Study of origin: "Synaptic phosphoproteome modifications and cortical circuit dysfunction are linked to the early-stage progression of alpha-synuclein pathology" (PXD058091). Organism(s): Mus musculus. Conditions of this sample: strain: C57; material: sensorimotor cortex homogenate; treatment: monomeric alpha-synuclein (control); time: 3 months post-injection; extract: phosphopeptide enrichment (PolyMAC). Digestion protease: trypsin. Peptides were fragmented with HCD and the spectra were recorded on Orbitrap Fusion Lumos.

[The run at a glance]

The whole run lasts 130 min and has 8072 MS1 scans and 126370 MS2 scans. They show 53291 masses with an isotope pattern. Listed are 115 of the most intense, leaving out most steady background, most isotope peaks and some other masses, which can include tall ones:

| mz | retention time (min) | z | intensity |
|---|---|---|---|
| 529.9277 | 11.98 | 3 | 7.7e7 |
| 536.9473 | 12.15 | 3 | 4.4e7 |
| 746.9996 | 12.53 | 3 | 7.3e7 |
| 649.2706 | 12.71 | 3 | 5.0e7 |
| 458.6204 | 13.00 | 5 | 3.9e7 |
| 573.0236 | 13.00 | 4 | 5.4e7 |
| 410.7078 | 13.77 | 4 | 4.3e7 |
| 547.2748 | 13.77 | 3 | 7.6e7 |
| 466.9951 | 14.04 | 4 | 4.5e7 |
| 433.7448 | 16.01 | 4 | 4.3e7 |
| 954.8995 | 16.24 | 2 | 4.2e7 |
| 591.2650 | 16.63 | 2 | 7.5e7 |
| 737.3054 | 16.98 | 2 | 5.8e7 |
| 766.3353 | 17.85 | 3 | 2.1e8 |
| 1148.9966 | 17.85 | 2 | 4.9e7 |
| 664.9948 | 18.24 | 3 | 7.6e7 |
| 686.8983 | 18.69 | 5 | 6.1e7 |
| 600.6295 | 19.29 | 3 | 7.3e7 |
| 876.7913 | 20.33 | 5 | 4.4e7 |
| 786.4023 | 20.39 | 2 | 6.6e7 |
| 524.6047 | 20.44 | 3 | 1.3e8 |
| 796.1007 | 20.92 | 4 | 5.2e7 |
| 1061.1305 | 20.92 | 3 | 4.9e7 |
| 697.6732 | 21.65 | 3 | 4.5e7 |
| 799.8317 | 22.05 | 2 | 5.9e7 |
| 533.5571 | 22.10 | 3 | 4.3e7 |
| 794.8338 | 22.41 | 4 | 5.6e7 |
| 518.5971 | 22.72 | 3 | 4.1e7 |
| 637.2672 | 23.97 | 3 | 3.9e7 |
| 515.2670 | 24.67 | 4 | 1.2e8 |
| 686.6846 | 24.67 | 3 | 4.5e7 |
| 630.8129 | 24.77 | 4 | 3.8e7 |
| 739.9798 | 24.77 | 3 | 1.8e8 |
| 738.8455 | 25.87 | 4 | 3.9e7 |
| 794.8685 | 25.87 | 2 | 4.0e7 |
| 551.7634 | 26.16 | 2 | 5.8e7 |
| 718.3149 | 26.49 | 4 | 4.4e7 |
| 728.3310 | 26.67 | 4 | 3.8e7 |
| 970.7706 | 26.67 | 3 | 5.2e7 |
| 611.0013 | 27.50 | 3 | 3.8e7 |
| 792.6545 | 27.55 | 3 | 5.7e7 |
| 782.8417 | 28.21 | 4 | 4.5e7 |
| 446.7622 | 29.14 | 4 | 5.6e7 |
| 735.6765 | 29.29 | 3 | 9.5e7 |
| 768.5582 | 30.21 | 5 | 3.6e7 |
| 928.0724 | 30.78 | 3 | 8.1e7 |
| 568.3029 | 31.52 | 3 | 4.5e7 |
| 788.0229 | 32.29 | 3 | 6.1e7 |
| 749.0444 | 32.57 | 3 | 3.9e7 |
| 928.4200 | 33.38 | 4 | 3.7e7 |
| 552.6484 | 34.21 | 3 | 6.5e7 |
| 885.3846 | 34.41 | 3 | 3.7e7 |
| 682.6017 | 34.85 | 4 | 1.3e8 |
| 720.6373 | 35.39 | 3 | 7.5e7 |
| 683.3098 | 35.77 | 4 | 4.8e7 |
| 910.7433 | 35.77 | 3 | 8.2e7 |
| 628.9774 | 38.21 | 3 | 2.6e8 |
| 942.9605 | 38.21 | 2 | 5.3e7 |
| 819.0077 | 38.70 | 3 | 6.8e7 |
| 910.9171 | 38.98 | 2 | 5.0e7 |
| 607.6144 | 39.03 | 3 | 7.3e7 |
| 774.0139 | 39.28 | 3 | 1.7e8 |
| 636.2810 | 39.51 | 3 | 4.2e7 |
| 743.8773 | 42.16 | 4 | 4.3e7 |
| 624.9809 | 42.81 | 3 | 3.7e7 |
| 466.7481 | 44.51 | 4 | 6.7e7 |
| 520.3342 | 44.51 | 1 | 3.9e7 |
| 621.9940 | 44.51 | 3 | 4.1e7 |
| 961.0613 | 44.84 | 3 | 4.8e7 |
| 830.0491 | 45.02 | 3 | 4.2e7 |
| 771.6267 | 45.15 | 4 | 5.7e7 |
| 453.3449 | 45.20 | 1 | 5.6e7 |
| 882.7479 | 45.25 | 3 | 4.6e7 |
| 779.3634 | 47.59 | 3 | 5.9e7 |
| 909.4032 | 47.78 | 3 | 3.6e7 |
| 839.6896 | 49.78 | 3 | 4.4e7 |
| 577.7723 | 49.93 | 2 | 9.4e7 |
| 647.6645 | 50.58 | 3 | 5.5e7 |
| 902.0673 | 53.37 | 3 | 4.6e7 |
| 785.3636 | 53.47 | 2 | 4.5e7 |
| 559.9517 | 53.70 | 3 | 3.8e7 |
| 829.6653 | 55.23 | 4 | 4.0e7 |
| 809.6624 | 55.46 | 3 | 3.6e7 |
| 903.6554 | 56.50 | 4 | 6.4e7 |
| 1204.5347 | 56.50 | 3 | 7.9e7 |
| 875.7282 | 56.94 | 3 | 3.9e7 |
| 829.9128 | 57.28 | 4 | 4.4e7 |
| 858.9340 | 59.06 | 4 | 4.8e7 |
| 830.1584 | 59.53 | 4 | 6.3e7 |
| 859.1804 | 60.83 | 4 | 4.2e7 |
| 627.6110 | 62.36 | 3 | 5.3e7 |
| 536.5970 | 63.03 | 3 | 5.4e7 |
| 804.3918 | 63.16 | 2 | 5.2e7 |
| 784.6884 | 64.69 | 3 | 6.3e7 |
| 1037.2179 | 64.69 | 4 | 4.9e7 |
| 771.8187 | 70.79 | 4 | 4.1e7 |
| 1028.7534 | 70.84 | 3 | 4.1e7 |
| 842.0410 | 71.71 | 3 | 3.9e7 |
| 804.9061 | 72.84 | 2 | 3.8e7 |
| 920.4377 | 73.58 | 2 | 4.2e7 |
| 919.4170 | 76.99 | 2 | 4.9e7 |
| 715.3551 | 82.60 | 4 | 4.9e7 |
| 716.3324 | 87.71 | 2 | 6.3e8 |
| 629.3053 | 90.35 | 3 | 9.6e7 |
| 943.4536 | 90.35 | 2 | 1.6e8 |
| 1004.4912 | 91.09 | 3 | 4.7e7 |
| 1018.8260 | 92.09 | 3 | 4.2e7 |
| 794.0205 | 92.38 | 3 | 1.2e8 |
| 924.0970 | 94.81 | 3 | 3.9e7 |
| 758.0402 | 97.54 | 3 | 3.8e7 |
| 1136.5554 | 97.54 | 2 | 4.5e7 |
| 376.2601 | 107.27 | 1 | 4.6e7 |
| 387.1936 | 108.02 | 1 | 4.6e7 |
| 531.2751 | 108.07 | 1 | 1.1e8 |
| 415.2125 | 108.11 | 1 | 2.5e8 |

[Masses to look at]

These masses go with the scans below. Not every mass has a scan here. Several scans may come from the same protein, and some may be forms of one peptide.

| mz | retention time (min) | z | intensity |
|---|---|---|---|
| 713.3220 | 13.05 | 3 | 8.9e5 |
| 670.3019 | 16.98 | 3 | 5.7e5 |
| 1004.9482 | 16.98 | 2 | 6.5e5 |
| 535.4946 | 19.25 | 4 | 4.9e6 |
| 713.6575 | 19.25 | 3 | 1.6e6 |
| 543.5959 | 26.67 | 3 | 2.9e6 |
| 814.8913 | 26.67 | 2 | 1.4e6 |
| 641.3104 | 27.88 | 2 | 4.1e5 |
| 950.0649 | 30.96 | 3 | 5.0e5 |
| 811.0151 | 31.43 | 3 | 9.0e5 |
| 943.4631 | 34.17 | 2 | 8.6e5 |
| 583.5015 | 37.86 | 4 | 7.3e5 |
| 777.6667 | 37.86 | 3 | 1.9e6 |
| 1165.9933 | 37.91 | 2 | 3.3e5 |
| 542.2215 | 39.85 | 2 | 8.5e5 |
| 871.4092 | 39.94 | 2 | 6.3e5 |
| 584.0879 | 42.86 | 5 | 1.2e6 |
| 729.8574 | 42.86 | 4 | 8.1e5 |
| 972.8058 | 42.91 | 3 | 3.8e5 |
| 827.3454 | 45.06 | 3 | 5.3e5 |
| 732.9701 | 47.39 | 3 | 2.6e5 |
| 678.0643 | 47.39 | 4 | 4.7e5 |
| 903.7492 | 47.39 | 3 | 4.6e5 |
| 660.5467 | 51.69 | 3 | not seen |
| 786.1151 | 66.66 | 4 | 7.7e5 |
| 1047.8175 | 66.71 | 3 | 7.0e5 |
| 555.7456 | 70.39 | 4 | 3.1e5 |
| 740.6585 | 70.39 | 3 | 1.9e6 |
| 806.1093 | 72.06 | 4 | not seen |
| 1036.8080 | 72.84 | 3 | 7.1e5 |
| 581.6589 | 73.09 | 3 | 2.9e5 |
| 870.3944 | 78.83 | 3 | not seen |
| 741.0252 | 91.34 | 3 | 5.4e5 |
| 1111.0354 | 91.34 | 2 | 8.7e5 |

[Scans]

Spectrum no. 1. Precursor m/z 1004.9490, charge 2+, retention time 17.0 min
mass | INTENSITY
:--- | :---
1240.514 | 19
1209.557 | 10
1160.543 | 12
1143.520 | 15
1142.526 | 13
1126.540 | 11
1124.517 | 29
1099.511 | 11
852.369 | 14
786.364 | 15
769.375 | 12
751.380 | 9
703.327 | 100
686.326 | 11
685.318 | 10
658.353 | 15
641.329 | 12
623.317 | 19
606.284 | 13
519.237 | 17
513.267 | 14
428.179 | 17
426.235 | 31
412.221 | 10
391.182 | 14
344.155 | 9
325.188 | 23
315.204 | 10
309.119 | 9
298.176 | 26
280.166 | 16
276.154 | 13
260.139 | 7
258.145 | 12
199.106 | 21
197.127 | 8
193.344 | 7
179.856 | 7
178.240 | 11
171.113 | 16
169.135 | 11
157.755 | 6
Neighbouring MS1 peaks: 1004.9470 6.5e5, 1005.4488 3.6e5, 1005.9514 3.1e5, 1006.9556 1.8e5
Explained peaks: 276.154 y2 +EK | 391.182 y3 +D | 519.237 y5 +GA | 606.284 y6 +S | 703.327 y7 +P | 1240.514 y12 | 199.106 b2 +TP | 298.176 b3 +V | 426.235 b4 +Q | 513.267 b5 +S | 641.329 b6 +Q | 769.375 b7 +Q | 258.145 y2-H2O | 685.318 y7-H2O | 786.364 y8-H3PO4 | 1142.526 y12-H3PO4 | 280.166 b3-H2O | 623.317 b6-H2O | 751.380 b7-H2O | 171.113 a2 | 169.135 internal-PV-CO | 197.127 internal-PV | 325.188 internal-PVQ | 344.155 internal-QSQ | 412.221 internal-PVQS | 428.179 internal-PSGAD | 1143.520 y12-H3PO4 M+1
Candidate: TPVQSQQPSATT(ph)PSGADEK
Reliability: fairly confident, 85%
Could also be: TPVQSQQPS(ph)ATTPSGADEK - doubtful, 10%
Protein: 26S proteasome non-ATPase regulatory subunit 2 (Psmd2, Q8VDM4)

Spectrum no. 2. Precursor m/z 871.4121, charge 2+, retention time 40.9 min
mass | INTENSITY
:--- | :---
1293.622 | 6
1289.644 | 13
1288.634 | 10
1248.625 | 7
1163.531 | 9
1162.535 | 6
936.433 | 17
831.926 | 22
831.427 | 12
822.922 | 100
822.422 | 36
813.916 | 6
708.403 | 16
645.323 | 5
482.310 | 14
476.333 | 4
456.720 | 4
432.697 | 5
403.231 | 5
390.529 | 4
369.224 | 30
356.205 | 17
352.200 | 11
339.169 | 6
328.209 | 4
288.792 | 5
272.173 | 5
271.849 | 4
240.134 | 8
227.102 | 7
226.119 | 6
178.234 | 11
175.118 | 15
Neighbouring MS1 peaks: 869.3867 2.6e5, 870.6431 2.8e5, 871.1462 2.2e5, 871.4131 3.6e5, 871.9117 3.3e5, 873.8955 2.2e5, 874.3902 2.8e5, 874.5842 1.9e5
Explained peaks: 175.118 y1 +R | 272.173 y2 +P | 369.224 y3 +P | 482.310 y4 +L | 708.403 y6 +PE | 356.205 b3 +AQR | 352.200 y3-NH3 | 1288.634 y12-H3PO4 | 936.433 b9-H3PO4 | 1162.535 b11-H3PO4 | 328.209 a3 | 822.422 precursor-H3PO4²⁺ | 227.102 internal-PE | 1163.531 b11-H3PO4 M+1 | 1289.644 y12-H3PO4 M+1
Candidate: AQRPPEGMS(ph)PELPPR
Reliability: fairly confident, 90%
Could also be: none
Protein: non-specific serine/threonine protein kinase (Lmtk3, A0A3B2WCD2)

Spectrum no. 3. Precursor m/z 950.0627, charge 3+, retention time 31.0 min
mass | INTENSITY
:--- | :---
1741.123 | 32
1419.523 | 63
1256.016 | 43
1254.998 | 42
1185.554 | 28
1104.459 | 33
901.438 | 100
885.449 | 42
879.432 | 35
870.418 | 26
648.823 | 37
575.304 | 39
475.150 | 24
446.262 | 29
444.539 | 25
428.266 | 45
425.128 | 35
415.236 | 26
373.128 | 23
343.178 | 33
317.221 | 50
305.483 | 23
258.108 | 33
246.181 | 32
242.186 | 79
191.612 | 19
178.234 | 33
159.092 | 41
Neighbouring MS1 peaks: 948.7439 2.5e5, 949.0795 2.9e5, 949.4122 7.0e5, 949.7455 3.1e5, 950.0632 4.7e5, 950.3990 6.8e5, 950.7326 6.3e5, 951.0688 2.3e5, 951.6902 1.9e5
Explained peaks: 246.181 y2 +VK | 317.221 y3 +A | 446.262 y4 +E | 575.304 y5 +E | 242.186 b2 +IK | 428.266 b3 +W | 901.438 b7 | 1419.523 y13-H3PO4 | 1104.459 y20-H3PO4²⁺ | 1254.998 y22-H3PO4²⁺ | 1185.554 b10-H2O | 258.108 internal-EQ | 159.092 immonium W
Candidate: IKWDEQTSNTKGDDDEES(ph)DEEAVK
Reliability: leaning, 75%
Could also be: IKWDEQTS(ph)NTKGDDDEESDEEAVK - doubtful, 10%
Protein: U4/U6 small nuclear ribonucleoprotein Prp3 (Prpf3, Q922U1)

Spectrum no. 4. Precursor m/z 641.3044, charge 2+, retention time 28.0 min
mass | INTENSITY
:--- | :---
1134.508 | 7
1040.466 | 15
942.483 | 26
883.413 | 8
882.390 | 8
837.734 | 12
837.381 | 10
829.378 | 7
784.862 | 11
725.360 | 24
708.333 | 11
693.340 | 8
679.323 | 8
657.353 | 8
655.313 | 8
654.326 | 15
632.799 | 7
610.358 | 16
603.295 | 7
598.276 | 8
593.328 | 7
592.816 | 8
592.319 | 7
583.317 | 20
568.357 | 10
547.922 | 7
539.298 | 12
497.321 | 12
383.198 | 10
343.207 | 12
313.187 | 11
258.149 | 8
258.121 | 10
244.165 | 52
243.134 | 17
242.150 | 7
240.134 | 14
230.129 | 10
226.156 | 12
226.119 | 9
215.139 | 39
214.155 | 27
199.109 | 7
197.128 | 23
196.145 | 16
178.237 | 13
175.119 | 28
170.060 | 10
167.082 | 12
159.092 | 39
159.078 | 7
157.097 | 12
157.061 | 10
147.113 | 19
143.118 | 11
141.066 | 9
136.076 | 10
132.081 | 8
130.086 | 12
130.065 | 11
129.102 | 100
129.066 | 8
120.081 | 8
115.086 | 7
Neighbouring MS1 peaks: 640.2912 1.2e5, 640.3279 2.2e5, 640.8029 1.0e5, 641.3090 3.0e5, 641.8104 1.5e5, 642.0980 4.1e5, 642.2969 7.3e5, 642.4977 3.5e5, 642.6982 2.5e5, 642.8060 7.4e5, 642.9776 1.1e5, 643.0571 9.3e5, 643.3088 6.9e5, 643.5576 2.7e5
Explained peaks: 147.113 y1 +K | 244.165 y2 +P | 708.333 y6 | 882.390 y8 +SS | 1040.466 y10 +AS | 242.150 b2 +QI | 313.187 b3 +A | 129.102 y1-H2O | 130.086 y1-NH3 | 226.156 y2-H2O | 610.358 y6-H3PO4 | 942.483 y10-H3PO4 | 214.155 a2 | 592.319 precursor-H3PO4²⁺ | 632.799 precursor-NH3²⁺ | 592.816 precursor-H3PO4²⁺ M+1
Candidate: QIASSSPSLS(ph)PK
Reliability: leaning, 75%
Could also be: QIASSSPS(ph)LSPK - doubtful, 10%
Protein: Protein TANC1 (Tanc1, Q0VGY8)

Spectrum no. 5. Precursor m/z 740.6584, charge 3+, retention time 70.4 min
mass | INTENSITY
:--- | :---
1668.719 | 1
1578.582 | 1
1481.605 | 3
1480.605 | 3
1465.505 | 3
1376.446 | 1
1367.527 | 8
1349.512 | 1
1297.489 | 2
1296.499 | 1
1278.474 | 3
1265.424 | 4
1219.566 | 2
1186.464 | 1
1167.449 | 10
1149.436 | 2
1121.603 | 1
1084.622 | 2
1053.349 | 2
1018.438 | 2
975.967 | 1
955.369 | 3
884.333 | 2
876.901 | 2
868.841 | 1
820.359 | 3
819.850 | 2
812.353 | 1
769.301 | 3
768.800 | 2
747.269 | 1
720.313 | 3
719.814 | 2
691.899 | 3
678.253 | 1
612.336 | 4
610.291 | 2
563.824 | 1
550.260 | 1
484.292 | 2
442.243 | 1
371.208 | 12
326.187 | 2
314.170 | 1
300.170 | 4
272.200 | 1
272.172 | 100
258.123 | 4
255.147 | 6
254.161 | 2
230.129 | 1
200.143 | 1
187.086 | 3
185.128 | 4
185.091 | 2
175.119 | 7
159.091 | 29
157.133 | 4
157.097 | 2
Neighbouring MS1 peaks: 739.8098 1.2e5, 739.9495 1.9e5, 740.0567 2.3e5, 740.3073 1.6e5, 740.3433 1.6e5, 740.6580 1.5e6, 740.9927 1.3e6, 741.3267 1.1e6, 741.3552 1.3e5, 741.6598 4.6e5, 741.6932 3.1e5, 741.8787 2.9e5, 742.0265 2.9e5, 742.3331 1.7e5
Explained peaks: 175.119 y1 +R | 272.172 y2 +P | 550.260 y4 +YD | 812.353 y6 +FD | 768.800 y12²⁺ | 868.841 y14²⁺ +AE | 185.128 b2 +LA | 371.208 b3 +W | 484.292 b4 +L | 254.161 y2-H2O | 255.147 y2-NH3 | 719.814 y12-H3PO4²⁺ | 819.850 y14-H3PO4²⁺ | 157.133 a2 | 230.129 internal-AW-CO | 258.123 internal-AW | 300.170 internal-WL | 314.170 internal-LAE | 442.243 internal-AWLA | 159.091 immonium W | 720.313 y12-H3PO4²⁺ M+1 | 769.301 y12²⁺ M+1 | 820.359 y14-H3PO4²⁺ M+1
Candidate: LAWLAEPDAHS(ph)HFDYDPR
Reliability: fairly confident, 90%
Could also be: none
Protein: Voltage-gated potassium channel KCNC1 (Kcnc1, P15388)

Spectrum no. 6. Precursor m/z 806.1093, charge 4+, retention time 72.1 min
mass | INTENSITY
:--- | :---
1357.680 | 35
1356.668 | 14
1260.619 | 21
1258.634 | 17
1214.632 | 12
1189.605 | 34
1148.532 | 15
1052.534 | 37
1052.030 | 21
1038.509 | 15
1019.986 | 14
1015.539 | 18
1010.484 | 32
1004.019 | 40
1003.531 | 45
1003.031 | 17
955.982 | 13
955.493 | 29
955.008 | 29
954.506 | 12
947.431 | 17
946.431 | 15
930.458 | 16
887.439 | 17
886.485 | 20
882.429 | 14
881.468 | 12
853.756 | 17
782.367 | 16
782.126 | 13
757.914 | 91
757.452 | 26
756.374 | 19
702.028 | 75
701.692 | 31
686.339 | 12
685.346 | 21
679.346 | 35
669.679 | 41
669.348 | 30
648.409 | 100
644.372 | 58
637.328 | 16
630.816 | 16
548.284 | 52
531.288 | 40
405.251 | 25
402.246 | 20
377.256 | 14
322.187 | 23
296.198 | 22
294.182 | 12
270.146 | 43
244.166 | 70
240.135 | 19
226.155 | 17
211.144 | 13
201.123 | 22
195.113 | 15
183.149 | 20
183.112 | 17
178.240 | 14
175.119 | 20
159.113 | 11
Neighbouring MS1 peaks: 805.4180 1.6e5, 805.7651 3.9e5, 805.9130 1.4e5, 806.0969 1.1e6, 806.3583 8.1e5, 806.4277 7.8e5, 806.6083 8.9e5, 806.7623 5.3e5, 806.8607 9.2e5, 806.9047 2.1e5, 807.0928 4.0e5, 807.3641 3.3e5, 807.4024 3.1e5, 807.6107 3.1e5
Explained peaks: 175.119 y1 +R | 402.246 y3 +IN | 531.288 y4 +E | 644.372 y5 +L | 757.452 y6 +I | 1015.539 y8 +EE | 1214.632 y10 +AQ
Candidate: S(ph)VVNS(ph)PHHSTQSDTC(cam)PLAQEEILEINR
Reliability: doubtful, 35%
Could also be: SVVNS(ph)PHHS(ph)TQSDTC(cam)PLAQEEILEINR - doubtful, 10%; SVVNS(ph)PHHSTQS(ph)DTC(cam)PLAQEEILEINR - doubtful, 10%; SVVNS(ph)PHHSTQSDT(ph)C(cam)PLAQEEILEINR - doubtful, 5%
Protein: Voltage-gated potassium channel KCNC1 (Kcnc1, P15388), if the peptide is right

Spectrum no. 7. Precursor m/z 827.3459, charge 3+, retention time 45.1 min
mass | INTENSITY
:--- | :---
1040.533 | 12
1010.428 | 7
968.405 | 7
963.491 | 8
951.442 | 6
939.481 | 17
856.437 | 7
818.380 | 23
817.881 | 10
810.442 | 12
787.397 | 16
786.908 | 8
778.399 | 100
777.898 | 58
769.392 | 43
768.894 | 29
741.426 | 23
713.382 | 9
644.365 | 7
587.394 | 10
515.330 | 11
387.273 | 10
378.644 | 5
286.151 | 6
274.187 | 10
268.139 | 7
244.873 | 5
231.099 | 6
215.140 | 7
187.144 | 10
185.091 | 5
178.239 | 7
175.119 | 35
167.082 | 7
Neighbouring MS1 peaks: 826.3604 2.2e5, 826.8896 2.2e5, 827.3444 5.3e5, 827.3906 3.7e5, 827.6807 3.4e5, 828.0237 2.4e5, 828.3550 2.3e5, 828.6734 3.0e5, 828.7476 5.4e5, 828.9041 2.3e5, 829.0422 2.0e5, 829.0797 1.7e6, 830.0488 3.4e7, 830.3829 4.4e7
Explained peaks: 175.119 y1 +R | 274.187 y2 +V | 387.273 y3 +L | 515.330 y4 +Q | 644.365 y5 +E | 741.426 y6 +P | 215.140 b2 +TL | 810.442 y7-H3PO4 | 939.481 y8-H3PO4 | 1040.533 y9-H3PO4 | 187.144 a2
Candidate: TLKES(ph)DSAEGDETES(ph)PEQLVR
Reliability: tentative, 50%
Could also be: TLKESDS(ph)AEGDETES(ph)PEQLVR - tentative, 45%; T(ph)LKESDSAEGDETES(ph)PEQLVR - doubtful, 5%
Protein: DENN domain containing 1A (Dennd1a, A2ALU3)

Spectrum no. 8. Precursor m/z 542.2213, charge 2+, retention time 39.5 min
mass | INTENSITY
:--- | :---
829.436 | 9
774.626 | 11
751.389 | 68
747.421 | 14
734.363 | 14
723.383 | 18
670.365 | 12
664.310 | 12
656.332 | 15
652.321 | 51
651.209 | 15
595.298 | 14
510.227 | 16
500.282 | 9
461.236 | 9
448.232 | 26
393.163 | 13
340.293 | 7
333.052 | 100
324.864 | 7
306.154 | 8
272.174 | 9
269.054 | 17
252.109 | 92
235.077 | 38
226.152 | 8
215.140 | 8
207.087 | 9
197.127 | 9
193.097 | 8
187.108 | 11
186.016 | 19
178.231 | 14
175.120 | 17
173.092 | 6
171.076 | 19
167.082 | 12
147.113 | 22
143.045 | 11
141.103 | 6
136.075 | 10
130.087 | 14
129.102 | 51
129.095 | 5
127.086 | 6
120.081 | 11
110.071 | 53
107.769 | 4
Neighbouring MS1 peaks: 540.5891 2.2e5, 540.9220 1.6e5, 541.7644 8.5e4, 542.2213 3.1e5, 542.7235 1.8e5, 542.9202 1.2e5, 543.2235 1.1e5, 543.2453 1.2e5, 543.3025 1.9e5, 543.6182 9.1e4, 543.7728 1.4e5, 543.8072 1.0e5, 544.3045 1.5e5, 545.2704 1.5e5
Explained peaks: 186.016 y1 +S(ph) | 333.052 y2 +M(ox) | 252.109 b2 +HN | 448.232 b4 +PV | 595.298 b5 +F | 652.321 b6 +G | 751.389 b7 +V | 235.077 y2-H3PO4 | 269.054 y2-CH4SO | 734.363 b7-NH3 | 197.127 internal-PV | 110.071 immonium H | 120.081 immonium F
Candidate: HNPVFGVM(ox)S(ph)
Reliability: confident, 99%
Could also be: none
Protein: Actin-related protein 3 (Actr3, Q99JY9) (or a close relative)

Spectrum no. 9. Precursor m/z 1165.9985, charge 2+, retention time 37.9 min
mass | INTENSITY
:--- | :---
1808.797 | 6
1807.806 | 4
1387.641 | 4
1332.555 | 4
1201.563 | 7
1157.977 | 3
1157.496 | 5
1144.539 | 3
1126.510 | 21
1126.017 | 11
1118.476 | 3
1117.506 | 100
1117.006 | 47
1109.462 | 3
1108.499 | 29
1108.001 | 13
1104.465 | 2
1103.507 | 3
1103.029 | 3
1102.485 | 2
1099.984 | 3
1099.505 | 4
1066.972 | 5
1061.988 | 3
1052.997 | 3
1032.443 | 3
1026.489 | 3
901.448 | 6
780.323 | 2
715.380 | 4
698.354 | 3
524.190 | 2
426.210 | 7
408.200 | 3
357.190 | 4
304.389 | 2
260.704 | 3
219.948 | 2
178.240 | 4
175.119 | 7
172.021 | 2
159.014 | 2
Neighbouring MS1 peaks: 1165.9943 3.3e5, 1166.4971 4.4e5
Explained peaks: 175.119 y1 +R | 715.380 y7 | 901.448 y8 +W | 1144.539 y11 +GGE | 1201.563 y12 +G | 1387.641 y14 +GE | 1807.806 y18 | 357.190 b3 +EAR | 524.190 b4 +S(ph) | 698.354 y7-NH3 | 426.210 b4-H3PO4 | 1032.443 b10-H3PO4 | 1332.555 b14-H3PO4 | 1117.006 precursor-H3PO4²⁺ | 1157.496 precursor-NH3²⁺ | 1117.506 precursor-H3PO4²⁺ M+1 | 1808.797 y18 M+1
Candidate: EARS(ph)PGHEGEGGGEWPGISGER
Reliability: fairly confident, 90%
Could also be: none
Protein: non-specific serine/threonine protein kinase (Lmtk3, A0A3B2WCD2)

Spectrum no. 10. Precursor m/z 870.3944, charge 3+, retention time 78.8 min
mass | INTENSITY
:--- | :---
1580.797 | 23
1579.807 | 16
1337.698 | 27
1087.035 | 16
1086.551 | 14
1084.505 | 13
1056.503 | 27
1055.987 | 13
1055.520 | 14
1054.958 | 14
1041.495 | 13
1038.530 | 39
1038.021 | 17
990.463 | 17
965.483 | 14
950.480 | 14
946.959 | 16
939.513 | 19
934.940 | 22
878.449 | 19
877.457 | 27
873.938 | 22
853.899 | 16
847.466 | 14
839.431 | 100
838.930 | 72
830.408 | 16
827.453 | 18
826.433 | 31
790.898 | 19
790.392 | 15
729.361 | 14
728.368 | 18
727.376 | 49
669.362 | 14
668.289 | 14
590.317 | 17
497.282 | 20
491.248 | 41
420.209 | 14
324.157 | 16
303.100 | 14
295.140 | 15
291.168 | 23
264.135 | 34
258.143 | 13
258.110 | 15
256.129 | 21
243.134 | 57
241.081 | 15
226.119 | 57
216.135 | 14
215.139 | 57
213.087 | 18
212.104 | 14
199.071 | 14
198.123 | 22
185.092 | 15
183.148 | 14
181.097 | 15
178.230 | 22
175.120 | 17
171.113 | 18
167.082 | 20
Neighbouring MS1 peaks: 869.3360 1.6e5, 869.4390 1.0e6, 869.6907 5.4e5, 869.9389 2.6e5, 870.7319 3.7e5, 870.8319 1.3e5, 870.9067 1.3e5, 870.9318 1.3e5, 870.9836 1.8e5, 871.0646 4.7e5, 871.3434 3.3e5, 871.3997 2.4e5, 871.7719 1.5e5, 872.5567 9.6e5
Explained peaks: 291.168 y3 +GSK | 420.209 y4 +E | 491.248 y5 +A | 590.317 y6 +V | 727.376 y7 +H | 826.433 y8 +V | 1579.807 y15 | 790.392 y15²⁺ | 838.930 y16²⁺ +P | 243.134 b2 +LE | 216.135 y2-H2O | 830.408 y16-NH3²⁺ | 1055.987 y20-H3PO4²⁺ | 215.139 a2 | 258.110 internal-AEG | 790.898 y15²⁺ M+1 | 839.431 y16²⁺ M+1 | 1580.797 y15 M+1
Candidate: LEASYSDS(ph)PPGEEDLLVHVAEGSK
Reliability: doubtful, 35%
Could also be: LEAS(ph)YSDSPPGEEDLLVHVAEGSK - doubtful, 25%; LEASYS(ph)DSPPGEEDLLVHVAEGSK - doubtful, 20%; LEASY(ph)SDSPPGEEDLLVHVAEGSK - doubtful, 10%
Protein: Autophagy-related protein 9A (Atg9a, Q68FE2)

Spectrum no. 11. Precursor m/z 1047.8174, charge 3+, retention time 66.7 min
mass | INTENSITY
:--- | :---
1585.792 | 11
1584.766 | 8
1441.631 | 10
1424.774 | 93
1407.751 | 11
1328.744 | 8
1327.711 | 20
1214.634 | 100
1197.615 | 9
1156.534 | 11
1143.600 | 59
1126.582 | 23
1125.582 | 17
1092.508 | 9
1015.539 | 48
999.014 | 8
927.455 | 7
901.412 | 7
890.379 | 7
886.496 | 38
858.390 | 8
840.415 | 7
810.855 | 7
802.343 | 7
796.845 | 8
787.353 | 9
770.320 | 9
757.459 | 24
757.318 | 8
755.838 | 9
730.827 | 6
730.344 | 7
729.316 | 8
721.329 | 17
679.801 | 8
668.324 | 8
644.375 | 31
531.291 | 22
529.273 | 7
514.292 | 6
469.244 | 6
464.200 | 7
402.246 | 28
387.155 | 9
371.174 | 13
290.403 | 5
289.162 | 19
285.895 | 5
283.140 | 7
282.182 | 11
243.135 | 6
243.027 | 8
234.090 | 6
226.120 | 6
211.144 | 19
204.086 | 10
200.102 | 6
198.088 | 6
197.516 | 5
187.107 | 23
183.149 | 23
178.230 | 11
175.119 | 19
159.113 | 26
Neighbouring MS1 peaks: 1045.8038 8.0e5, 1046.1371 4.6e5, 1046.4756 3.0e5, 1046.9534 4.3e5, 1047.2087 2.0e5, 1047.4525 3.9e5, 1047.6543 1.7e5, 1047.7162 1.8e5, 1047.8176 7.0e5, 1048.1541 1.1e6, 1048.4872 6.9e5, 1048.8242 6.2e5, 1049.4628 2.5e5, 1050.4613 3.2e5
Explained peaks: 175.119 y1 +R | 289.162 y2 +N | 402.246 y3 +I | 531.291 y4 +E | 644.375 y5 +L | 757.459 y6 +I | 886.496 y7 +E | 1015.539 y8 +E | 1143.600 y9 +Q | 1214.634 y10 +A | 1327.711 y11 +L | 1424.774 y12 +P | 187.107 b2 +SV | 1125.582 y9-H2O | 1126.582 y9-NH3 | 1197.615 y10-NH3 | 1407.751 y12-NH3 | 469.244 b5-H3PO4 | 840.415 b8-H3PO4 | 927.455 b9-H3PO4 | 1156.534 b11-H3PO4 | 679.801 b13-H3PO4²⁺ | 730.344 b14-H3PO4²⁺ | 770.320 b14-H2O²⁺ | 159.113 a2 | 183.149 internal-PL-CO | 200.102 internal-AQ | 211.144 internal-PL | 243.135 internal-EI | 282.182 internal-PLA | 371.174 internal-C(cam)PL | 668.324 internal-PLAQEE
Candidate: SVVNS(ph)PHHSTQSDTC(cam)PLAQEEILEINR
Reliability: fairly confident, 90%
Could also be: none
Protein: Voltage-gated potassium channel KCNC1 (Kcnc1, P15388)

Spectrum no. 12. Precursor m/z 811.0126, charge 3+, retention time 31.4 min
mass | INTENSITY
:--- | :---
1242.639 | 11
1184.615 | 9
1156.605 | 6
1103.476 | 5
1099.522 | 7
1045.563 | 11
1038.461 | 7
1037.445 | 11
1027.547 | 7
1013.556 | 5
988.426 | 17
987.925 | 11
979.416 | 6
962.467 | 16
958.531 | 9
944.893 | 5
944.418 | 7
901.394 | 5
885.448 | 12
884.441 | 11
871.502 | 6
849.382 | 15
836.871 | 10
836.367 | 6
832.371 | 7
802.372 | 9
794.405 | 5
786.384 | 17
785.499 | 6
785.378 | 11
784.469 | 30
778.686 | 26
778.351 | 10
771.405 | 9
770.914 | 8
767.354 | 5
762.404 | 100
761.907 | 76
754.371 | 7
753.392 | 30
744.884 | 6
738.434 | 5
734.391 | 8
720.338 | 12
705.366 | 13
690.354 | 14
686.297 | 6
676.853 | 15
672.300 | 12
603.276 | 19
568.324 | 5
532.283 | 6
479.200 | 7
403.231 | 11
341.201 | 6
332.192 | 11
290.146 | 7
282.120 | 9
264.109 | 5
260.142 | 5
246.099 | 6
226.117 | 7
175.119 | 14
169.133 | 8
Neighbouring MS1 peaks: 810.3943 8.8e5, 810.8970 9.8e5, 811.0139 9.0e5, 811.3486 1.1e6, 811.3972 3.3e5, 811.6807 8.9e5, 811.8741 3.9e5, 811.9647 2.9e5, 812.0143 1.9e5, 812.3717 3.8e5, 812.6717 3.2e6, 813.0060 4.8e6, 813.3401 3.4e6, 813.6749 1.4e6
Explained peaks: 332.192 y3 +GQK | 403.231 y4 +A | 532.283 y5 +E | 720.338 y7 +GM | 849.382 y8 +E | 962.467 y9 +L | 1099.522 y10 +H | 260.142 b2 +KM | 836.367 y16-H3PO4²⁺ | 944.418 y18-H3PO4²⁺ | 987.925 y19-H3PO4²⁺ | 1037.445 y20-H3PO4²⁺ | 341.201 b3-H2O | 686.297 b13-H3PO4²⁺ | 901.394 b17-H3PO4²⁺ | 778.351 precursor-H3PO4³⁺ | 778.686 precursor-H3PO4³⁺ M+1 | 836.871 y16-H3PO4²⁺ M+1 | 988.426 y19-H3PO4²⁺ M+1
Candidate: KMVSSEGSTES(ph)EHLEGMEAGQK
Reliability: tentative, 40%
Could also be: KMVSSEGS(ph)TESEHLEGMEAGQK - doubtful, 30%; KMVSSEGST(ph)ESEHLEGMEAGQK - doubtful, 20%
Protein: Liprin-alpha-2 (Ppfia2, Q8BSS9)

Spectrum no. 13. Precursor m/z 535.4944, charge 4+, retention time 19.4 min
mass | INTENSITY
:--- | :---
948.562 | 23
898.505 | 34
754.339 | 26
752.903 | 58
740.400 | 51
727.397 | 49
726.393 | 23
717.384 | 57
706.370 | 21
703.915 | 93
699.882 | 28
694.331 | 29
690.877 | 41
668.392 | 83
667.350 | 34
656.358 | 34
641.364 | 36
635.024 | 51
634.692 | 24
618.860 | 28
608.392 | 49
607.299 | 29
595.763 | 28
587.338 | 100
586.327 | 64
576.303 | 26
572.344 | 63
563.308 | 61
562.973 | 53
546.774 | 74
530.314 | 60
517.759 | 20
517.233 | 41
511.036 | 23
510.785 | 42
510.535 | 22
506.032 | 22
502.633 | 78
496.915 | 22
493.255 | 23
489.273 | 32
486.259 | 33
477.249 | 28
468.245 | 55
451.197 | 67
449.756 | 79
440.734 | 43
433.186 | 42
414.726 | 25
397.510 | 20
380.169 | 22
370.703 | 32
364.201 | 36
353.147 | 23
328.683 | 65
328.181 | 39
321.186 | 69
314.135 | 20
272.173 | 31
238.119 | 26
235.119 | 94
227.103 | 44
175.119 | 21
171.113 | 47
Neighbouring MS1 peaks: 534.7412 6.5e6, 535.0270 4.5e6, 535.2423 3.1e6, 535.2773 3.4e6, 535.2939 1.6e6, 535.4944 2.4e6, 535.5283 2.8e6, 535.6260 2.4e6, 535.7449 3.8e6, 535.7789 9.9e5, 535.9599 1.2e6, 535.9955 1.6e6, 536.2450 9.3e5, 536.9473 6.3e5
Explained peaks: 175.119 y1 +R | 272.173 y2 +P | 740.400 y6 | 370.703 y6²⁺ | 595.763 y10²⁺ | 397.510 y10³⁺ | 380.169 b5 | 493.255 b6 +I | 607.299 b7 +N | 694.331 b8 +S | 440.734 y8-H3PO4²⁺ | 546.774 y10-H3PO4²⁺
Candidate: GGHGAINSPSAPDAS(ph)PPHHPR
Reliability: fairly confident, 90%
Could also be: none
Protein: non-specific serine/threonine protein kinase (Lmtk3, A0A3B2WCD2)

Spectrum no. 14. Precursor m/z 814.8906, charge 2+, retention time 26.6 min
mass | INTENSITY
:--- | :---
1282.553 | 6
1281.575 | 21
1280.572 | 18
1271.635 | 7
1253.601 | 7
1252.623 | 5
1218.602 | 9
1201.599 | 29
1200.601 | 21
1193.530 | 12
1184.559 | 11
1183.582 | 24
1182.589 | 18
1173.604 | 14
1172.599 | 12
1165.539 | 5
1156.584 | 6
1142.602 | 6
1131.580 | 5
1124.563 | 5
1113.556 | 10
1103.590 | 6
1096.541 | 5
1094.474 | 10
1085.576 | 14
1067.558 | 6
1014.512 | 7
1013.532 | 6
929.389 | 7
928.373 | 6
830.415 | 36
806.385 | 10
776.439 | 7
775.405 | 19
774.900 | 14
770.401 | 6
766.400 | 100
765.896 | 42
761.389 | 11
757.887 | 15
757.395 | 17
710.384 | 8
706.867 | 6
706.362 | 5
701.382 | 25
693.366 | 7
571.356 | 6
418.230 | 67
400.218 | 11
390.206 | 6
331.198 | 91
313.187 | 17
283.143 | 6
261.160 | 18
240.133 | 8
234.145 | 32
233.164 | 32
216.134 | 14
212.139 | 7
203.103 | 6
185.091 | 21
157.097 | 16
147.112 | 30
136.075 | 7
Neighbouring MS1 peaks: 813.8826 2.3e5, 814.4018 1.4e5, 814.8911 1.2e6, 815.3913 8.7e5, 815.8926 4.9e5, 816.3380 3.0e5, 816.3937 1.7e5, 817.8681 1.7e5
Explained peaks: 147.112 y1 +K | 234.145 y2 +S | 331.198 y3 +P | 418.230 y4 +S | 701.382 y7 +PSV | 261.160 b2 +FL | 390.206 b3 +E | 761.389 b6 +QSR | 216.134 y2-H2O | 313.187 y3-H2O | 400.218 y4-H2O | 770.401 y8-H3PO4 | 1013.532 y10-H3PO4 | 830.415 b7-H3PO4 | 1094.474 b9-H2O | 1193.530 b10-H2O | 1200.601 b11-H3PO4 | 1280.572 b11-H2O | 233.164 a2 | 765.896 precursor-H3PO4²⁺ | 157.097 internal-PS-CO | 185.091 internal-PS | 1201.599 b11-H3PO4 M+1 | 1281.575 b11-H2O M+1
Candidate: FLEQSRS(ph)PSVSPSK
Reliability: confident, 98%
Could also be: none
Protein: Syndetin (Vps50, Q8CI71)

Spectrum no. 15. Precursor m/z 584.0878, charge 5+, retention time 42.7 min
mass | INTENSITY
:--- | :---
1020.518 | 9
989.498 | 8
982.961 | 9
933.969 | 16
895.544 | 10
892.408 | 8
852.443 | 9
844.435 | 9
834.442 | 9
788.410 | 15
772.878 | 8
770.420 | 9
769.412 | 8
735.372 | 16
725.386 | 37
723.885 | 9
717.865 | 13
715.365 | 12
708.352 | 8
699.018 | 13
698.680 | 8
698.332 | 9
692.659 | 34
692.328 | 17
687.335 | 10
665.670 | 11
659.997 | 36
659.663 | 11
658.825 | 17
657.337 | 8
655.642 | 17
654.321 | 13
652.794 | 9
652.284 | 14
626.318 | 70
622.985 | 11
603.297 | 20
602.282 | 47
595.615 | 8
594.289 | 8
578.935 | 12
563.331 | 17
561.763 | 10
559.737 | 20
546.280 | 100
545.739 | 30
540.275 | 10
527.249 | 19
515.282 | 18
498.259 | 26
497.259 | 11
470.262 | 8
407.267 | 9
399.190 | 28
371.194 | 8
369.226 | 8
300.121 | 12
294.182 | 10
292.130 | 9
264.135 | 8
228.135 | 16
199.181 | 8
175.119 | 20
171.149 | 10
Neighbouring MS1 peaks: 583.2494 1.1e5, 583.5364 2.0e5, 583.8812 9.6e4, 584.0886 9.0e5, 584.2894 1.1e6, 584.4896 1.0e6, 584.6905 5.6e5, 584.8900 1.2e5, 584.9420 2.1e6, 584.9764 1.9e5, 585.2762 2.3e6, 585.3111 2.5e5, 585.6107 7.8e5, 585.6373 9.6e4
Explained peaks: 175.119 y1 +R | 563.331 y4 +PYK | 652.284 y10²⁺ | 772.878 y12²⁺ +LK | 982.961 y15²⁺ +YQE | 655.642 y15³⁺ | 698.332 y16³⁺ +Q | 399.190 b4 | 498.259 b5 +V | 626.318 b6 +Q | 725.386 b7 +V | 769.412 y6-H3PO4 | 497.259 y8-H3PO4²⁺ | 603.297 y10-H3PO4²⁺ | 723.885 y12-H3PO4²⁺ | 788.410 y13-H3PO4²⁺ | 852.443 y14-H3PO4²⁺ | 933.969 y15-H3PO4²⁺ | 371.194 a4 | 470.262 a5 | 300.121 internal-PSD | 527.249 internal-PSDVQ
Candidate: VPSDVQVVQYQELKPDHSHS(ph)PYKR
Reliability: fairly confident, 90%
Could also be: VPSDVQVVQYQELKPDHS(ph)HSPYKR - doubtful, 5%
Protein: Multiple C2 and transmembrane domain-containing protein 1 (Mctp1, E9PV86)

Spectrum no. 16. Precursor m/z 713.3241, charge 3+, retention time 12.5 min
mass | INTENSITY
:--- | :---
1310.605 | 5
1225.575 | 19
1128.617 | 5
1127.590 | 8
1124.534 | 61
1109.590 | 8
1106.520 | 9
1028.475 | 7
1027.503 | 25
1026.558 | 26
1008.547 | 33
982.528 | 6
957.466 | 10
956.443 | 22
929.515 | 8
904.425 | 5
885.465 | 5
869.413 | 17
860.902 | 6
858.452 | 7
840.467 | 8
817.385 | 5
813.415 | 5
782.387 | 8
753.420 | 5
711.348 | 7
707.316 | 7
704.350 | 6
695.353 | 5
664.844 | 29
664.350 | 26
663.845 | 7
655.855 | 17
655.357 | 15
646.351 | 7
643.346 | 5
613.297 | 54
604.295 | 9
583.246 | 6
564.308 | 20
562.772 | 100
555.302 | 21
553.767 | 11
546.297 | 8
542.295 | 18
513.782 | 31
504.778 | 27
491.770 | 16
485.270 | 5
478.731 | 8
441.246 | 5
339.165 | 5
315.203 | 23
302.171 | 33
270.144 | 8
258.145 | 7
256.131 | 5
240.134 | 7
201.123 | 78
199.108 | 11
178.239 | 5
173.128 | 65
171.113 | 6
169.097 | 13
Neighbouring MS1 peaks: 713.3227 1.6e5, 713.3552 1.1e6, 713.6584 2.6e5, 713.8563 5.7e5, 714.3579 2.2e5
Explained peaks: no ion series assigned
Candidate: unassigned

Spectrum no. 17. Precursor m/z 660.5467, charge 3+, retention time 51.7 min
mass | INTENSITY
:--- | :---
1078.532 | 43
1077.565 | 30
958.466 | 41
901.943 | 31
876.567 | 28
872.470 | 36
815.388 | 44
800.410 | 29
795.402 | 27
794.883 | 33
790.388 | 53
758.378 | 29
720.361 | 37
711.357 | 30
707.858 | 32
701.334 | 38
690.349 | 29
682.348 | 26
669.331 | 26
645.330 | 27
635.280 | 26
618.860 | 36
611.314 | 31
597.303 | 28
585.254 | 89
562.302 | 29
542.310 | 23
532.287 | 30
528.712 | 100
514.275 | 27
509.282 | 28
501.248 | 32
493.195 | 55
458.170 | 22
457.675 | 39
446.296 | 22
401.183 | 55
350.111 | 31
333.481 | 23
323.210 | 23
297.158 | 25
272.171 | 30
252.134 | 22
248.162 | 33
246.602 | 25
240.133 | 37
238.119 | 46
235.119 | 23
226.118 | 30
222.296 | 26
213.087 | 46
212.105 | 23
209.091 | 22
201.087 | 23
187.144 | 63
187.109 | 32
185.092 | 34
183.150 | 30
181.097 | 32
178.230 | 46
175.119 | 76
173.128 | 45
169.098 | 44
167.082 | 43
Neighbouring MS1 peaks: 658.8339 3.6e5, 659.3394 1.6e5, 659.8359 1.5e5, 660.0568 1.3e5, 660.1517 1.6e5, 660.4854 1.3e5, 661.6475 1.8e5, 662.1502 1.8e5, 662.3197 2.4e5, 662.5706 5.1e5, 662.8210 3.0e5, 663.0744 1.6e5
Explained peaks: no ion series assigned
Candidate: no reliable match

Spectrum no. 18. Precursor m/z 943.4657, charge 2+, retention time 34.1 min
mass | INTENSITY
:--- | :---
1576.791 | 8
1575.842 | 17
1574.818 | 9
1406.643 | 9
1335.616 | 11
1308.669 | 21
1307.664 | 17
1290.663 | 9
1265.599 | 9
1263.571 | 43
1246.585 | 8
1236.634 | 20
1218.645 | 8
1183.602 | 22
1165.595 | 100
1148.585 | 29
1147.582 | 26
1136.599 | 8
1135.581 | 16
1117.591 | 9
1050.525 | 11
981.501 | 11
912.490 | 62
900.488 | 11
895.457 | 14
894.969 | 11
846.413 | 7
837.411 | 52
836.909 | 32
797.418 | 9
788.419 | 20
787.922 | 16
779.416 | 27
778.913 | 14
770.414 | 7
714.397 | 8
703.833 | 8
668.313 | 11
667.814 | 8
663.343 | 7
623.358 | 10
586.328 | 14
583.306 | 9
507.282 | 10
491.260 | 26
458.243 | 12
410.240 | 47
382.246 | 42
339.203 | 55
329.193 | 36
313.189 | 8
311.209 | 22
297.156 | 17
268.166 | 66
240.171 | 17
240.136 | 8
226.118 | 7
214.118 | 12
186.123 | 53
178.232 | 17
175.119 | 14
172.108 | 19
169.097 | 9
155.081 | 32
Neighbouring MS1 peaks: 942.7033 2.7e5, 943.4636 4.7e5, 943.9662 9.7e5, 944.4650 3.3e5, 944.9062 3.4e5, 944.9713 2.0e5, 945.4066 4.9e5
Explained peaks: 175.119 y1 +R | 329.193 y3 +GP | 458.243 y4 +E | 586.328 y5 +K | 714.397 y6 +Q | 912.490 y8 +PT | 1263.571 y11 +PSS(ph) | 667.814 y12²⁺ +A | 836.909 y16²⁺ | 214.118 b2 +NV | 623.358 b7 | 797.418 y7-H2O | 895.457 y8-NH3 | 981.501 y9-H3PO4 | 491.260 y9-H3PO4²⁺ | 1165.595 y11-H3PO4 | 583.306 y11-H3PO4²⁺ | 1236.634 y12-H3PO4 | 1307.664 y13-H3PO4 | 1574.818 y16-H3PO4 | 787.922 y16-H3PO4²⁺ | 186.123 a2 | 155.081 internal-PG | 169.097 internal-AP | 240.136 internal-AAP | 268.166 internal-PGL | 313.189 internal-GLAA | 339.203 internal-PGLA | 410.240 internal-PGLAA | 668.313 y12²⁺ M+1 | 788.419 y16-H3PO4²⁺ M+1 | 837.411 y16²⁺ M+1 | 1308.669 y13-H3PO4 M+1
Candidate: NVPGLAAPSS(ph)PTQKEGPR
Reliability: confident, 98%
Could also be: none
Protein: Serine/threonine-protein phosphatase 6 regulatory subunit 2 (Ppp6r2, Q8R3Q2)

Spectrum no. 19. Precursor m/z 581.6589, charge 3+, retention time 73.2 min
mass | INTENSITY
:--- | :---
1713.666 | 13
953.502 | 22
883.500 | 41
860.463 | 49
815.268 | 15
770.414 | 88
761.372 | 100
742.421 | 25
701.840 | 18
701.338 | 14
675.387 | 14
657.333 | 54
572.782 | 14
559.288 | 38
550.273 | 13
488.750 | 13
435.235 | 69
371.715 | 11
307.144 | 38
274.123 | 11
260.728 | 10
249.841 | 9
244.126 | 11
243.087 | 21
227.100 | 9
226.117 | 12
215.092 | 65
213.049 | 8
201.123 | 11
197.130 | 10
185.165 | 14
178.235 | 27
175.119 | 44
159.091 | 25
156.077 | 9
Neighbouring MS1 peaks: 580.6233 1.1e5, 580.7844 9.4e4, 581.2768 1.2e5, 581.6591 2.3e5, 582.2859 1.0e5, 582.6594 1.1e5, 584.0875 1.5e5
Explained peaks: 307.144 y2 +C(cam)K | 860.463 y8 | 657.333 b6 | 770.414 b7 +I | 883.500 b8 +L | 201.123 a2 | 742.421 a7
Candidate: DLRSANILVGNGLIC(cam)K
Reliability: fairly confident, 90%
Could also be: none
Protein: Tyrosine-protein kinase Fyn (Fyn, P39688)

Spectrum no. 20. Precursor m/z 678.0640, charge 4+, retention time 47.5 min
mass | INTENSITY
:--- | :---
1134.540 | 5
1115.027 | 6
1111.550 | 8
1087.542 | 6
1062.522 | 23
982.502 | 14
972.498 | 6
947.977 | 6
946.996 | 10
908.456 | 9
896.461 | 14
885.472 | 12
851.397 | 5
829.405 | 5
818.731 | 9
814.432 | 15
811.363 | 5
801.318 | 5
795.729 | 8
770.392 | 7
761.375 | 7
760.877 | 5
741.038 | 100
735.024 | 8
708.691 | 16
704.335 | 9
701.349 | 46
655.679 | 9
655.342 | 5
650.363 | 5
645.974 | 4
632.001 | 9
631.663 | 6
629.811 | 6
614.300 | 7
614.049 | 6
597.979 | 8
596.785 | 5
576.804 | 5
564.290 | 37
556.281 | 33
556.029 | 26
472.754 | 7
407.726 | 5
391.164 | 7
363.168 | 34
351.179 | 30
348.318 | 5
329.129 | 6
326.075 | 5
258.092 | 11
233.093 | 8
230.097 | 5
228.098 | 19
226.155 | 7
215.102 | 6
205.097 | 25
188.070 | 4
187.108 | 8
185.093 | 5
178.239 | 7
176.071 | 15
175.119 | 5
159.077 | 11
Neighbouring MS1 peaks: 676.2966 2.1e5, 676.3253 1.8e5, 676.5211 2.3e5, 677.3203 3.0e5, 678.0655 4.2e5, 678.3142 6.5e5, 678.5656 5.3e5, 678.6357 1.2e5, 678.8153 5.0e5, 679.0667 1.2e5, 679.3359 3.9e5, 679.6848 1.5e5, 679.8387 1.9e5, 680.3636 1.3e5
Explained peaks: 175.119 y1 +R | 564.290 y5 | 701.349 y6 +H | 351.179 y6²⁺ | 814.432 y7 +L | 407.726 y7²⁺ | 885.472 y8 +A | 896.461 y17²⁺ | 597.979 y17³⁺ | 946.996 y18²⁺ +T | 631.663 y18³⁺ | 982.502 y19²⁺ +A | 655.342 y19³⁺ | 1062.522 y20²⁺ +C(cam) | 708.691 y20³⁺ | 741.038 y21³⁺ +P | 159.077 b2 +SA | 326.075 b3 +S(ph) | 761.375 y15-NH3²⁺ | 228.098 b3-H3PO4 | 391.164 b4-H3PO4 | 205.097 internal-GF | 230.097 internal-PC(cam)-CO | 258.092 internal-PC(cam) | 329.129 internal-PC(cam)A | 632.001 y18³⁺ M+1 | 655.679 y19³⁺ M+1
Candidate: SAS(ph)YPC(cam)ATPRPGAPETTALHGGFQR
Reliability: fairly confident, 90%
Could also be: S(ph)ASYPC(cam)ATPRPGAPETTALHGGFQR - doubtful, 10%
Protein: Autophagy-related protein 9A (Atg9a, Q68FE2)

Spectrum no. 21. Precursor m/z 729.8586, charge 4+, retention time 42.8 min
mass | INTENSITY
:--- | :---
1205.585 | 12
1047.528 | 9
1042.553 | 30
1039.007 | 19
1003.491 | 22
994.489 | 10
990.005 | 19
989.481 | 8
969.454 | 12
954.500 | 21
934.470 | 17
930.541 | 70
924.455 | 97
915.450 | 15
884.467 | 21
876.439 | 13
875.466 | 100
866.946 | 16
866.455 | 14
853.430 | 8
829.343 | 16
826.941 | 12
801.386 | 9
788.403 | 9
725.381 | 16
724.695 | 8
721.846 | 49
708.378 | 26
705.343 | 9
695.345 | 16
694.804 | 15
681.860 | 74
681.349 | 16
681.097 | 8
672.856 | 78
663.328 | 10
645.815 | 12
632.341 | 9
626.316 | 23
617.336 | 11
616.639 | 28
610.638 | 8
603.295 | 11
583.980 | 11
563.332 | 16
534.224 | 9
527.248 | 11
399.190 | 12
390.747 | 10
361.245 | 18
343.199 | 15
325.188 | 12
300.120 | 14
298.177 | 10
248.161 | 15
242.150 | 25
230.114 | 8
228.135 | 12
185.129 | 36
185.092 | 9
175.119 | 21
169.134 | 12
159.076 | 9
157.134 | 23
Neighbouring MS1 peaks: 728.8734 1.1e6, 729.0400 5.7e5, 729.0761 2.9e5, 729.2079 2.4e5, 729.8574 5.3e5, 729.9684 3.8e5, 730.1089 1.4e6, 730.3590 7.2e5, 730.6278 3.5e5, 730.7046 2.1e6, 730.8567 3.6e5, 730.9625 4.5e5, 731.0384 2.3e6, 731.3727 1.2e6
Same neutral mass as scan 15, in a different charge state and at about the same time. The peaks in common include that scan's b4, b6, b7, y1 and y4.
Explained peaks: 175.119 y1 +R | 563.332 y4 +PYK | 399.190 b4 | 626.316 b6 +VQ | 725.381 b7 +V | 1205.585 y10-H3PO4 | 603.295 y10-H3PO4²⁺ | 788.403 y13-H3PO4²⁺ | 1047.528 y17-H3PO4²⁺ | 169.134 a2
Candidate: VPSDVQVVQYQELKPDHSHS(ph)PYKR
Reliability: leaning, 80%
Could also be: VPSDVQVVQYQELKPDHS(ph)HSPYKR - doubtful, 10%
Protein: Multiple C2 and transmembrane domain-containing protein 1 (Mctp1, E9PV86)

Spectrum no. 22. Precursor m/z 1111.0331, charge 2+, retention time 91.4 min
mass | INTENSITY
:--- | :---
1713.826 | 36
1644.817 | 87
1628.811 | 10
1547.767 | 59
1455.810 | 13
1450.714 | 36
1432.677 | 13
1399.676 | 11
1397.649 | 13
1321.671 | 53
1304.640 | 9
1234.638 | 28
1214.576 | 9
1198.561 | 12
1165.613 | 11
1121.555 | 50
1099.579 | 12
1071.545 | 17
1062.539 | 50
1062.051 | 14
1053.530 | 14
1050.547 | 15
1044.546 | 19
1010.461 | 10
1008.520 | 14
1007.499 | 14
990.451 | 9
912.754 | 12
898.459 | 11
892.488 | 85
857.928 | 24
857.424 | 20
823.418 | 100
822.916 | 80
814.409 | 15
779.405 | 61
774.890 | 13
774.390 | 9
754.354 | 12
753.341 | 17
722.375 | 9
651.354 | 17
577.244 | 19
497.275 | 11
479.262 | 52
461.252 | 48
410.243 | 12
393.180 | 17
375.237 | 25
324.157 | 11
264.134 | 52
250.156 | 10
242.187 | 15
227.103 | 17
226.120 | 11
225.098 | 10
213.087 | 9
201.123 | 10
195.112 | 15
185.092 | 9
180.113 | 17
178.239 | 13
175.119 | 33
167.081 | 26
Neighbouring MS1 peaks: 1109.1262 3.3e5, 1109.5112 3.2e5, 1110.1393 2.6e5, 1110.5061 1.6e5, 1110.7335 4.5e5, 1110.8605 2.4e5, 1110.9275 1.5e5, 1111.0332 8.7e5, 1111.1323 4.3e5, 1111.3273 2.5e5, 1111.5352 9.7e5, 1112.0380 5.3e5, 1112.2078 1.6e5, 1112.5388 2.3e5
Explained peaks: 175.119 y1 +R | 375.237 y3 +SL | 651.354 y5 +FE | 722.375 y6 +A | 779.405 y7 +G | 892.488 y8 +L | 1007.499 y9 +D | 1121.555 y10 +N | 1234.638 y11 +L | 1321.671 y12 +S | 1450.714 y13 +E | 1547.767 y14 +P | 774.390 y14²⁺ | 1644.817 y15 +P | 822.916 y15²⁺ | 410.243 b4 | 577.244 b5 +S(ph) | 1304.640 y12-NH3 | 814.409 y15-NH3²⁺ | 1713.826 y16-H3PO4 | 857.424 y16-H3PO4²⁺ | 264.134 b3-H2O | 479.262 b5-H3PO4 | 753.341 b7-H2O | 1062.051 precursor-H3PO4²⁺ | 195.112 internal-PP | 201.123 internal-SL | 227.103 internal-PE | 242.187 internal-LK | 324.157 internal-PPE | 774.890 y14²⁺ M+1 | 823.418 y15²⁺ M+1 | 857.928 y16-H3PO4²⁺ M+1
Candidate: (pyro)-QGLKS(ph)PPESLNDLGAFESLR
Reliability: confident, 99%
Could also be: none
Protein: Syndetin (Vps50, Q8CI71)

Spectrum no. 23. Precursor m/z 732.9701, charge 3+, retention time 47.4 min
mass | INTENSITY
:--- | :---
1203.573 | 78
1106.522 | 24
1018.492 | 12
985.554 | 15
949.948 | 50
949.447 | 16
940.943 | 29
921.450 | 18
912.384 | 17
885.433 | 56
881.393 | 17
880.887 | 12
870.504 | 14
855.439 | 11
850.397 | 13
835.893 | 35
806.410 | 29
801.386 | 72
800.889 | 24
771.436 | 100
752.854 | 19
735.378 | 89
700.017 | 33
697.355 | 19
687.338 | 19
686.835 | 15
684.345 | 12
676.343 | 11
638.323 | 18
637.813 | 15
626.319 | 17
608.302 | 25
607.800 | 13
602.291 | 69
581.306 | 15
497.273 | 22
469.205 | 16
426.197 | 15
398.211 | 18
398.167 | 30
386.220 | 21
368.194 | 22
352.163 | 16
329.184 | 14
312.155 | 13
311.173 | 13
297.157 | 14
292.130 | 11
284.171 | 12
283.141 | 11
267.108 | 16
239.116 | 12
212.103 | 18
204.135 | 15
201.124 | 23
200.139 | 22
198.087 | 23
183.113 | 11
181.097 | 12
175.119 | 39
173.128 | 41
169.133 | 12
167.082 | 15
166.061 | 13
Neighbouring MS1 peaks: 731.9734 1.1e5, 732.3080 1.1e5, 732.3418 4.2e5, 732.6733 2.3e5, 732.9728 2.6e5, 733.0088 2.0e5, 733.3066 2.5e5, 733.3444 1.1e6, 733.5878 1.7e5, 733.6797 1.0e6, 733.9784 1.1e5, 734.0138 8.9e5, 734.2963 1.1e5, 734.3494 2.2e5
Explained peaks: 175.119 y1 +R | 771.436 y6 | 386.220 y6²⁺ | 870.504 y7 +V | 637.813 y11²⁺ | 200.139 y3-NH3²⁺ | 329.184 y5-NH3²⁺
Candidate: S(ph)AYQDYDSDSDVPEELKR
Reliability: tentative, 40%
Could also be: SAYQDY(ph)DSDSDVPEELKR - doubtful, 10%; SAY(ph)QDYDSDSDVPEELKR - doubtful, 10%
Protein: Syndetin (Vps50, Q8CI71), if the peptide is right

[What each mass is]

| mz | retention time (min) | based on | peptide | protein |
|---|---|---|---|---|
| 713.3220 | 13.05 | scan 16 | unlabelled | - |
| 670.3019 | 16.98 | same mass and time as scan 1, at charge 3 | TPVQSQQPSATT(ph)PSGADEK (site uncertain) | Psmd2 |
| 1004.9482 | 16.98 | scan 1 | TPVQSQQPSATT(ph)PSGADEK (site uncertain) | Psmd2 |
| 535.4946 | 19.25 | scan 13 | GGHGAINSPSAPDAS(ph)PPHHPR | Lmtk3 |
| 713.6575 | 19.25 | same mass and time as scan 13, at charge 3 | GGHGAINSPSAPDAS(ph)PPHHPR | Lmtk3 |
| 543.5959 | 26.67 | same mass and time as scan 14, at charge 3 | FLEQSRS(ph)PSVSPSK | Vps50 |
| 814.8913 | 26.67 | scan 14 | FLEQSRS(ph)PSVSPSK | Vps50 |
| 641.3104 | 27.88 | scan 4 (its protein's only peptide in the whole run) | QIASSSPSLS(ph)PK (site uncertain) | Tanc1 (rests on one peptide) |
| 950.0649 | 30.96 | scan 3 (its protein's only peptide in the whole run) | IKWDEQTSNTKGDDDEES(ph)DEEAVK (site uncertain) | Prpf3 (rests on one peptide) |
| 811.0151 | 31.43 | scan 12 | KMVSSEGSTES(ph)EHLEGMEAGQK (site uncertain) | Ppfia2 |
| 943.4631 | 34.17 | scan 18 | NVPGLAAPSS(ph)PTQKEGPR | Ppp6r2 |
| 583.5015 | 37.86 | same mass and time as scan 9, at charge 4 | EARS(ph)PGHEGEGGGEWPGISGER | Lmtk3 |
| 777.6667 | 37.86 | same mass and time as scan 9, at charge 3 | EARS(ph)PGHEGEGGGEWPGISGER | Lmtk3 |
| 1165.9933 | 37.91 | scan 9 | EARS(ph)PGHEGEGGGEWPGISGER | Lmtk3 |
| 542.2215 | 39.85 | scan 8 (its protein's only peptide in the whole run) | HNPVFGVM(ox)S(ph) | Actr3 (or a close relative) (rests on one peptide) |
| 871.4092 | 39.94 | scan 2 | AQRPPEGMS(ph)PELPPR | Lmtk3 |
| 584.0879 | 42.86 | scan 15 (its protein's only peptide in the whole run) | VPSDVQVVQYQELKPDHSHS(ph)PYKR (site uncertain) | Mctp1 (rests on one peptide) |
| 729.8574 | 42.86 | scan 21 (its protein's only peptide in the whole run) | VPSDVQVVQYQELKPDHSHS(ph)PYKR (site uncertain) | Mctp1 (rests on one peptide) |
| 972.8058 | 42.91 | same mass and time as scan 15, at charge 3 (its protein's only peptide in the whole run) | VPSDVQVVQYQELKPDHSHS(ph)PYKR (site uncertain) | Mctp1 (rests on one peptide) |
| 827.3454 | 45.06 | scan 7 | TLKES(ph)DSAEGDETES(ph)PEQLVR (site uncertain) | Dennd1a |
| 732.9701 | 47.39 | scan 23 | S(ph)AYQDYDSDSDVPEELKR (only a guess) | Vps50, if the peptide is right |
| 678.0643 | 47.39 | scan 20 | SAS(ph)YPC(cam)ATPRPGAPETTALHGGFQR (site uncertain) | Atg9a |
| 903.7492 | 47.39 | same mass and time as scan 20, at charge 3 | SAS(ph)YPC(cam)ATPRPGAPETTALHGGFQR (site uncertain) | Atg9a |
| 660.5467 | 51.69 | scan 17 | unlabelled | - |
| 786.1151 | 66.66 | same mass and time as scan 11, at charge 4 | SVVNS(ph)PHHSTQSDTC(cam)PLAQEEILEINR | Kcnc1 |
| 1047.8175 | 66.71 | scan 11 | SVVNS(ph)PHHSTQSDTC(cam)PLAQEEILEINR | Kcnc1 |
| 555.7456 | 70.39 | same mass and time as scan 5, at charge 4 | LAWLAEPDAHS(ph)HFDYDPR | Kcnc1 |
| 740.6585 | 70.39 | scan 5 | LAWLAEPDAHS(ph)HFDYDPR | Kcnc1 |
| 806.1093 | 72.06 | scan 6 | S(ph)VVNS(ph)PHHSTQSDTC(cam)PLAQEEILEINR (only a guess) | Kcnc1, if the peptide is right |
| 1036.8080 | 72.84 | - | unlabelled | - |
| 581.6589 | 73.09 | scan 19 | DLRSANILVGNGLIC(cam)K | Fyn |
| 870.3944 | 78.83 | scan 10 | LEASYSDS(ph)PPGEEDLLVHVAEGSK (site uncertain) | Atg9a |
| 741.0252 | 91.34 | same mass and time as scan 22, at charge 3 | (pyro)-QGLKS(ph)PPESLNDLGAFESLR | Vps50 |
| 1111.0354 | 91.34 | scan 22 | (pyro)-QGLKS(ph)PPESLNDLGAFESLR | Vps50 |

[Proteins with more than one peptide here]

- Scans 2, 9 and 13: 3 peptides of non-specific serine/threonine protein kinase (Lmtk3, A0A3B2WCD2). These scans cover residues 224-238, 874-895 and 1287-1307 of its 1446 residues.
- Scans 5 and 11: 2 peptides of Voltage-gated potassium channel KCNC1 (Kcnc1, P15388). These scans cover residues 34-51 and 474-500 of its 511 residues. Scan 6 may belong here too.
- Scans 10 and 20: 2 peptides of Autophagy-related protein 9A (Atg9a, Q68FE2). These scans cover residues 11-34 and 759-783 of its 839 residues.
- Scans 14 and 22: 2 peptides of Syndetin (Vps50, Q8CI71). These scans cover residues 11-30 and 488-501 of its 964 residues. Scan 23 may belong here too.